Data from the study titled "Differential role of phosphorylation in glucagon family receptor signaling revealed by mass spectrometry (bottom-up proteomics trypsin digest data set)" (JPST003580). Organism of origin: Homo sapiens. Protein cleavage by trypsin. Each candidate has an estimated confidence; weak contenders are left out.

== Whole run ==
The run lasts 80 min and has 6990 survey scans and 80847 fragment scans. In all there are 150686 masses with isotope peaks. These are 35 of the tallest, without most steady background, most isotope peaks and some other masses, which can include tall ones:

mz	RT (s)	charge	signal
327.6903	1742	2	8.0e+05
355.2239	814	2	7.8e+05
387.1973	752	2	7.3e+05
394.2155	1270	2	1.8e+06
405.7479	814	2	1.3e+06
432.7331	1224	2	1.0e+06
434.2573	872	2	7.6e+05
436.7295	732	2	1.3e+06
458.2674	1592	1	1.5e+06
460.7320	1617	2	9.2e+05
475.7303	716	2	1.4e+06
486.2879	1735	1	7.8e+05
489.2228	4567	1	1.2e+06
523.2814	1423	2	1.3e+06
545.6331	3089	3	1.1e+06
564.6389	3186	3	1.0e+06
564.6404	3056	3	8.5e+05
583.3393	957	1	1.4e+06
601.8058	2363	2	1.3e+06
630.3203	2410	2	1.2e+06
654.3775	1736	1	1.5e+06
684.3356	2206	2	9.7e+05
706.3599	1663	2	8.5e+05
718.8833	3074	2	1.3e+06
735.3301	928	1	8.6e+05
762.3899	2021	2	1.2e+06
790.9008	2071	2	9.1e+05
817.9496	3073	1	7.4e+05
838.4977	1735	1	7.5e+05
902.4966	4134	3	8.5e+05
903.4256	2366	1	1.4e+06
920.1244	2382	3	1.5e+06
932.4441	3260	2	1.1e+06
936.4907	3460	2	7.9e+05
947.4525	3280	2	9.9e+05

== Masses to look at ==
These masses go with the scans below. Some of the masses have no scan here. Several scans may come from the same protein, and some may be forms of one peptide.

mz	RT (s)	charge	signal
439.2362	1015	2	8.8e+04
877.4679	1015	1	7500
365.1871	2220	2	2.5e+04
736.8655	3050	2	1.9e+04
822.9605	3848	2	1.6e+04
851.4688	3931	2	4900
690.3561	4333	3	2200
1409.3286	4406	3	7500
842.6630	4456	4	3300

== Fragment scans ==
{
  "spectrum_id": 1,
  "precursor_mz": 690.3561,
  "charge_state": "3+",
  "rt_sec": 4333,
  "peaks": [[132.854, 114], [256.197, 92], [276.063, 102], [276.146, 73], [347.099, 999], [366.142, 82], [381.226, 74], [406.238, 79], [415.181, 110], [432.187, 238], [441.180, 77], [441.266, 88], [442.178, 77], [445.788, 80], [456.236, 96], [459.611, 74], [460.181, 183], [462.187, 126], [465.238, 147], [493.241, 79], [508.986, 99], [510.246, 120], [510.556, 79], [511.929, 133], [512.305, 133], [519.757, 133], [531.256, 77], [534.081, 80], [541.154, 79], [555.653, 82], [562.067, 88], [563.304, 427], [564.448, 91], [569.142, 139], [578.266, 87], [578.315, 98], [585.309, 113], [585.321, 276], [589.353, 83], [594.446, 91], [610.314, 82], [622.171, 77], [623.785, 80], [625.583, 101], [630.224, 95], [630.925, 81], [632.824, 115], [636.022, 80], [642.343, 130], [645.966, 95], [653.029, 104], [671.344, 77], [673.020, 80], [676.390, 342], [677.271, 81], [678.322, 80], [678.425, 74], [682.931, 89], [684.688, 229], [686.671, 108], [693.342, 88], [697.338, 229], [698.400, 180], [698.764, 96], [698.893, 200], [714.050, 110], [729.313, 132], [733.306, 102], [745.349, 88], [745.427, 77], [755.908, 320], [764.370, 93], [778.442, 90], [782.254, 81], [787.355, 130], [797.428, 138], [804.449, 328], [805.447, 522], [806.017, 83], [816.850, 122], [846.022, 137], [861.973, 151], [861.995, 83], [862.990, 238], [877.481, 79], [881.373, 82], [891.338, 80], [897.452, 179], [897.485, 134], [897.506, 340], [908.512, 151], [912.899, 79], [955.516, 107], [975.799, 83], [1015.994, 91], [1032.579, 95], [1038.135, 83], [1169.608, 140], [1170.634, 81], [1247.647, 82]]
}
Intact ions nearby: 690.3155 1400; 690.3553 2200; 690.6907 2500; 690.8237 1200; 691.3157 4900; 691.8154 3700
Fragment matches: {"y5": 563.30, "y6 +I": 676.39, "y7 +Q": 804.45, "y9 +DI": 1032.58, "y10 +H": 1169.61, "y10++": 585.32, "y12++ +LI": 698.40, "y13++ +D": 755.91, "y14++ +V": 805.45, "y15++ +I": 862.00, "y16++ +A": 897.51, "b2 +C(+57.02)D": 276.06, "b3 +A": 347.10, "b4 +I": 460.18, "b7 +VDL": 787.36, "b12++": 697.34, "b16++": 897.45, "b4-H2O": 442.18, "b9-H2O++": 510.25, "a4": 432.19, "precursor-NH3+++": 684.69, "internal IVDL": 441.27}
Best hit: C(+57.02)DAIVDLIHDIQIVSTTR
Reliability: confident, 99%
Lower-ranked matches: none close
From: Nuclear pore membrane glycoprotein 210 (NUP210, Q8TEM1)

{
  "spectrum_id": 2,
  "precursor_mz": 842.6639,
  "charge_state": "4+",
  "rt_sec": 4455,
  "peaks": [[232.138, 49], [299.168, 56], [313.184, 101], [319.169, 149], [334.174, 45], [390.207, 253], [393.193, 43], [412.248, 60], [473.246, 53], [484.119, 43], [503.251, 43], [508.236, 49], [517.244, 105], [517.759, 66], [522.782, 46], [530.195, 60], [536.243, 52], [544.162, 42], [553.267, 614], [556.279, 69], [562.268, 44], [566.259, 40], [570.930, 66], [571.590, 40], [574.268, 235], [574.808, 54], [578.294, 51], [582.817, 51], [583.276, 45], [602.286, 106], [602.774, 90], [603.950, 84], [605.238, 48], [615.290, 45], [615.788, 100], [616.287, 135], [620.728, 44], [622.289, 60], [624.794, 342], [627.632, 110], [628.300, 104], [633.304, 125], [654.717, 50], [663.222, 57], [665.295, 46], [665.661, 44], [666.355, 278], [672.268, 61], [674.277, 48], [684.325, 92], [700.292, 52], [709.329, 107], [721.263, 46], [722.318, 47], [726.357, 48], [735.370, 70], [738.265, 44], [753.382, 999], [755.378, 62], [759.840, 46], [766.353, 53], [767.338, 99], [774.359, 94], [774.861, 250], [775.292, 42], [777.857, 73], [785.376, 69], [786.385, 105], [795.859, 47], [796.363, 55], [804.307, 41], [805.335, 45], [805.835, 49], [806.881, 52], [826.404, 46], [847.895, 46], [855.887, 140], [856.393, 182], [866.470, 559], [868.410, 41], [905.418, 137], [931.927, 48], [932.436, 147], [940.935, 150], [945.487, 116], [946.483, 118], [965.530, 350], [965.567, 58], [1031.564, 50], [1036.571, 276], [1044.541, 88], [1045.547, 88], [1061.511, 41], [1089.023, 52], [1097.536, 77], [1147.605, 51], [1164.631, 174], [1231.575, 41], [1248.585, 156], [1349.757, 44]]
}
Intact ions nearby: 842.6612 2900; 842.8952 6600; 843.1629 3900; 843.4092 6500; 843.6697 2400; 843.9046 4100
Fragment matches: {"y2 +GR": 232.14, "y3 +S": 319.17, "y4 +A": 390.21, "y5 +Y": 553.27, "y6 +L": 666.36, "y7 +S": 753.38, "y8 +L": 866.47, "y9 +V": 965.53, "y10 +A": 1036.57, "y11 +Q": 1164.63, "y11++": 582.82, "b10++": 622.29, "y5-NH3": 536.24, "y7-H2O": 735.37, "y11-NH3": 1147.61, "internal QAV": 299.17, "internal AIQ": 313.18, "internal YVA": 334.17, "internal PAMYV": 562.27, "internal PAMYVA": 633.30}
Best hit: KMTQIM(+15.99)FEAFNTPAMYVAIQAVLSLYASGR
Reliability: possible, 50%
Lower-ranked matches: KM(+15.99)TQIMFEAFNTPAMYVAIQAVLSLYASGR (unlikely, 30%); KMTQIMFEAFNTPAM(+15.99)YVAIQAVLSLYASGR (unlikely, 5%)
Positional isomers that this scan does not fully resolve.
From: Beta-actin-like protein 2 (ACTBL2, Q562R1)

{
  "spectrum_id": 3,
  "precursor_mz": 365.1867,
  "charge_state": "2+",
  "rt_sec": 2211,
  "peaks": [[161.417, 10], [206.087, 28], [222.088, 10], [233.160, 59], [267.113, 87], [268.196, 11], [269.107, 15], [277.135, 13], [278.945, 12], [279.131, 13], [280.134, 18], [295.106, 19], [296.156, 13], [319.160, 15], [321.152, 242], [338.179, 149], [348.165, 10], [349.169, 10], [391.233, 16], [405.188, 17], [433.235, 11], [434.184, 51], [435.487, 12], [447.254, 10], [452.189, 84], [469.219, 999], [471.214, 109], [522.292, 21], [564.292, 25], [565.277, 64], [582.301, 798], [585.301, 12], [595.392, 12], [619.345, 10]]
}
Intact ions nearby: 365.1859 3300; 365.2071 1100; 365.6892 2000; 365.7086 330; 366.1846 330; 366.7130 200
Fragment matches: none
Best hit: not identified

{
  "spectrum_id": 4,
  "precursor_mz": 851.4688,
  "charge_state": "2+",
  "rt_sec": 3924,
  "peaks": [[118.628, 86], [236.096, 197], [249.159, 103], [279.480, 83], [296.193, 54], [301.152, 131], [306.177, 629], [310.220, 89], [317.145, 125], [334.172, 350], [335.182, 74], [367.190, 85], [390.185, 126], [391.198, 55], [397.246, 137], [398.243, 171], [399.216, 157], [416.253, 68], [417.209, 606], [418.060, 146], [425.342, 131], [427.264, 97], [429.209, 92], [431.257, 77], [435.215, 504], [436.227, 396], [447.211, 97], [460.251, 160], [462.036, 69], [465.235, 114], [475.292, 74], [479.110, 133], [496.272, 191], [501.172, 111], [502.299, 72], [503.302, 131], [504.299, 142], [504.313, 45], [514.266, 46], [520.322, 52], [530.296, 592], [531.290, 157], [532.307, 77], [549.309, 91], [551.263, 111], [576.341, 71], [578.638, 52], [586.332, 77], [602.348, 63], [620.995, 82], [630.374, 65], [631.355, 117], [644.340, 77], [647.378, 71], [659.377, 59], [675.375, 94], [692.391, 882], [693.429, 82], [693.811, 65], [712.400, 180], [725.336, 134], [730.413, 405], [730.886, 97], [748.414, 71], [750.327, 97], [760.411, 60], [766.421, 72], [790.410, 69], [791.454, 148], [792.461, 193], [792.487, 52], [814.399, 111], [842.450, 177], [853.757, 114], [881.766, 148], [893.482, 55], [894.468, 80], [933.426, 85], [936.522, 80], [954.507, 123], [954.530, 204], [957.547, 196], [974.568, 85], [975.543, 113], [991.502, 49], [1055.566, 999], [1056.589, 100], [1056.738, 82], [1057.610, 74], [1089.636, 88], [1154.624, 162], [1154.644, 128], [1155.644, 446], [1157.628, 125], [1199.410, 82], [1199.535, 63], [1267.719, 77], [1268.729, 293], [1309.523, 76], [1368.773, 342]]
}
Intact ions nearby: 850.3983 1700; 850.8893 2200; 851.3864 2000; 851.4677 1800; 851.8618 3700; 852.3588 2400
Fragment matches: {"y4": 496.27, "y6 +PV": 692.39, "y7 +V": 791.45, "y8 +Y": 954.53, "y9 +T": 1055.57, "y10 +V": 1154.64, "y11 +L": 1267.72, "y12 +T": 1368.77, "y13++ +Y": 766.42, "b2 +(+57.02)-LY": 334.17, "b3 +T": 435.22, "b5 +LV": 647.38, "b6 +T": 748.41, "y6-NH3": 675.38, "y8-H2O": 936.52, "b3-H2O": 417.21, "b4-H2O": 530.30, "b6-H2O": 730.41, "b7-H2O": 893.48, "a2": 306.18, "precursor-H2O++": 842.45, "internal VPV": 296.19}
Best hit: (+57.02)-LYTLVTYVPVTTFK
Reliability: probable, 85%
Lower-ranked matches: something unlisted (unlikely, 15%)
From: Large ribosomal subunit protein eL31 (RPL31, P62899)

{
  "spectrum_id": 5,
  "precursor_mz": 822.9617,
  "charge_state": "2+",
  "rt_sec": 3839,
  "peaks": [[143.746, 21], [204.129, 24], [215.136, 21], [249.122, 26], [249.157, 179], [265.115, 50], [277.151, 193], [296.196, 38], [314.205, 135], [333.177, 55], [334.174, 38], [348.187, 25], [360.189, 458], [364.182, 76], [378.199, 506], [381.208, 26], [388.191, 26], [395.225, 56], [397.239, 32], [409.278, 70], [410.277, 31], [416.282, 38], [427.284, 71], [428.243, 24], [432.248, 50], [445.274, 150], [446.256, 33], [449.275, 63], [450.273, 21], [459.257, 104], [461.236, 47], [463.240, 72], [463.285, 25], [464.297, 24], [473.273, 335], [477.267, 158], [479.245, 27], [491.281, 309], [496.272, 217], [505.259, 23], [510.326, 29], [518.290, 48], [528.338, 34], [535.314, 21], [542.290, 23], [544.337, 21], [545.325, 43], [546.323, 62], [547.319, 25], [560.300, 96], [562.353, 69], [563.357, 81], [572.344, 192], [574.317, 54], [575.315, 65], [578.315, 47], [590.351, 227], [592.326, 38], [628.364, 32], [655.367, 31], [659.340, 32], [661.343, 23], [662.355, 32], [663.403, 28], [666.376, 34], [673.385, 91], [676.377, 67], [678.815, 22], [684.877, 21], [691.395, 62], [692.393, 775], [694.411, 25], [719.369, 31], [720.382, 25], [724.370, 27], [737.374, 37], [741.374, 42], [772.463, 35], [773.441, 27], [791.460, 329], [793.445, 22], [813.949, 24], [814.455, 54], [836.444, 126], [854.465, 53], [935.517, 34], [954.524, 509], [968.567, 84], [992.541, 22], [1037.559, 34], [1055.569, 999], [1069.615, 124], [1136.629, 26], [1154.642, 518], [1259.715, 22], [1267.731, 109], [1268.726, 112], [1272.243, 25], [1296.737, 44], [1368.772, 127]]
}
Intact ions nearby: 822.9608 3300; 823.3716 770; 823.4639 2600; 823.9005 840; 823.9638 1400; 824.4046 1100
Compared with scan 4, the neutral mass is about 57.01 Da lighter. The peaks in common include that scan's y4, y6, y7, y8, y9, y10, y11 and y12. Moved by the same mass: scan 4's b2 to 277.15, b3 to 378.20, b5 to 590.35, b6 to 691.40.
Fragment matches: {"y3 +TFK": 395.23, "y4 +T": 496.27, "y6 +PV": 692.39, "y7 +V": 791.46, "y8 +Y": 954.52, "y9 +T": 1055.57, "y10 +V": 1154.64, "y11 +L": 1267.73, "y12 +T": 1368.77, "y12++": 684.88, "b2 +LY": 277.15, "b3 +T": 378.20, "b4 +L": 491.28, "b5 +V": 590.35, "b6 +T": 691.40, "b7 +Y": 854.47, "y4-NH3": 479.25, "y5-NH3": 578.32, "y7-H2O": 773.44, "y9-H2O": 1037.56, "y10-H2O": 1136.63, "y12-NH3++": 676.38, "b3-H2O": 360.19, "b4-H2O": 473.27, "b5-H2O": 572.34, "b6-H2O": 673.39, "b7-H2O": 836.44, "b8-H2O": 935.52, "a2": 249.16, "a4": 463.29, "a5": 562.35, "a6": 663.40, "precursor-H2O++": 813.95, "precursor-NH3++": 814.46, "internal TL": 215.14, "internal TF": 249.12, "internal YT": 265.12, "internal VPV": 296.20, "internal TLV": 314.21, "internal VTY": 364.18, "internal VPVT": 397.24, "internal YVPV": 459.26, "internal TYVP": 461.24, "internal YTLV": 477.27, "y11 isotope": 1268.73}
Best hit: LYTLVTYVPVTTFK
Reliability: confident, 99%
Lower-ranked matches: none close
From: Large ribosomal subunit protein eL31 (RPL31, P62899)

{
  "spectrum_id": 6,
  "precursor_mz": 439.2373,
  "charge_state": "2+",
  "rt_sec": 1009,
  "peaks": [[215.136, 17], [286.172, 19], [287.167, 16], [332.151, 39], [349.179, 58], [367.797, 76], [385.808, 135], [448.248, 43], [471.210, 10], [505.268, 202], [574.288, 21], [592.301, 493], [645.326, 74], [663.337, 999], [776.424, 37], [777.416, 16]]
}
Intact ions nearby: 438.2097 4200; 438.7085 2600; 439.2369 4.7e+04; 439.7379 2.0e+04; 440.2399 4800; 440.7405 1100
Fragment matches: {"y3 +SSR": 349.18, "y4 +V": 448.25, "y5 +G": 505.27, "y6 +S": 592.30, "y7 +A": 663.34, "y8 +L": 776.42, "b2 +TL": 215.14, "b3 +A": 286.17, "y3-NH3": 332.15, "y6-H2O": 574.29, "y7-H2O": 645.33}
Best hit: TLASGVSSR
Reliability: confident, 99%
Lower-ranked matches: none close

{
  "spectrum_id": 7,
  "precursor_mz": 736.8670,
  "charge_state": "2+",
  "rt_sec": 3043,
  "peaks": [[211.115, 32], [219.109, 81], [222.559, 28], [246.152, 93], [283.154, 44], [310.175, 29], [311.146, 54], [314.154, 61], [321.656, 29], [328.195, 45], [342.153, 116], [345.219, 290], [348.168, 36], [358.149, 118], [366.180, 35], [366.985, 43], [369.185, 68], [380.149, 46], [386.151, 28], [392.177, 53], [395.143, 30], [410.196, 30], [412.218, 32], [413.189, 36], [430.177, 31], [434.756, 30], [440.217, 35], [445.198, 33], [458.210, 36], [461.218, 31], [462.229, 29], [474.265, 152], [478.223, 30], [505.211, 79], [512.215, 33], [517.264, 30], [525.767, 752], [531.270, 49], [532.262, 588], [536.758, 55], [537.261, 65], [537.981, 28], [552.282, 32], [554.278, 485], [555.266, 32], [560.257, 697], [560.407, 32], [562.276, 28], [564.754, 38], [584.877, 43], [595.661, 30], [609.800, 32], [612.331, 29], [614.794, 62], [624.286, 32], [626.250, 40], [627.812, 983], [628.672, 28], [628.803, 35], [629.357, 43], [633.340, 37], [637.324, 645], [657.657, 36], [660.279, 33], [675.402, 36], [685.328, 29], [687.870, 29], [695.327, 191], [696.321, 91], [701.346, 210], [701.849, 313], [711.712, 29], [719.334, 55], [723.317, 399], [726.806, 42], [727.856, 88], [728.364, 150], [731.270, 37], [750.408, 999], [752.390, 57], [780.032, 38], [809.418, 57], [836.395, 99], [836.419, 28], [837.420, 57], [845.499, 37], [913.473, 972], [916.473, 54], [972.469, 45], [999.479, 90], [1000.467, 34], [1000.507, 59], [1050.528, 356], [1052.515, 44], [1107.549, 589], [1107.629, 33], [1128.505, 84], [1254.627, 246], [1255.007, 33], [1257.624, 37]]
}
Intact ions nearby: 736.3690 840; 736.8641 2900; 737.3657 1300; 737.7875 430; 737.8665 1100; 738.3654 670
Fragment matches: none
Best hit: not identified

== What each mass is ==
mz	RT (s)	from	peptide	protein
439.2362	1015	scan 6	TLASGVSSR	-
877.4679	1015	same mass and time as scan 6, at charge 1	TLASGVSSR	-
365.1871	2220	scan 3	no label	-
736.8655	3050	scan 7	no label	-
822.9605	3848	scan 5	LYTLVTYVPVTTFK	RPL31
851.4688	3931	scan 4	(+57.02)-LYTLVTYVPVTTFK	RPL31
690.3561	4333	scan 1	C(+57.02)DAIVDLIHDIQIVSTTR	NUP210
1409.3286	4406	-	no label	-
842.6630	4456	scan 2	KMTQIM(+15.99)FEAFNTPAMYVAIQAVLSLYASGR (site uncertain)	ACTBL2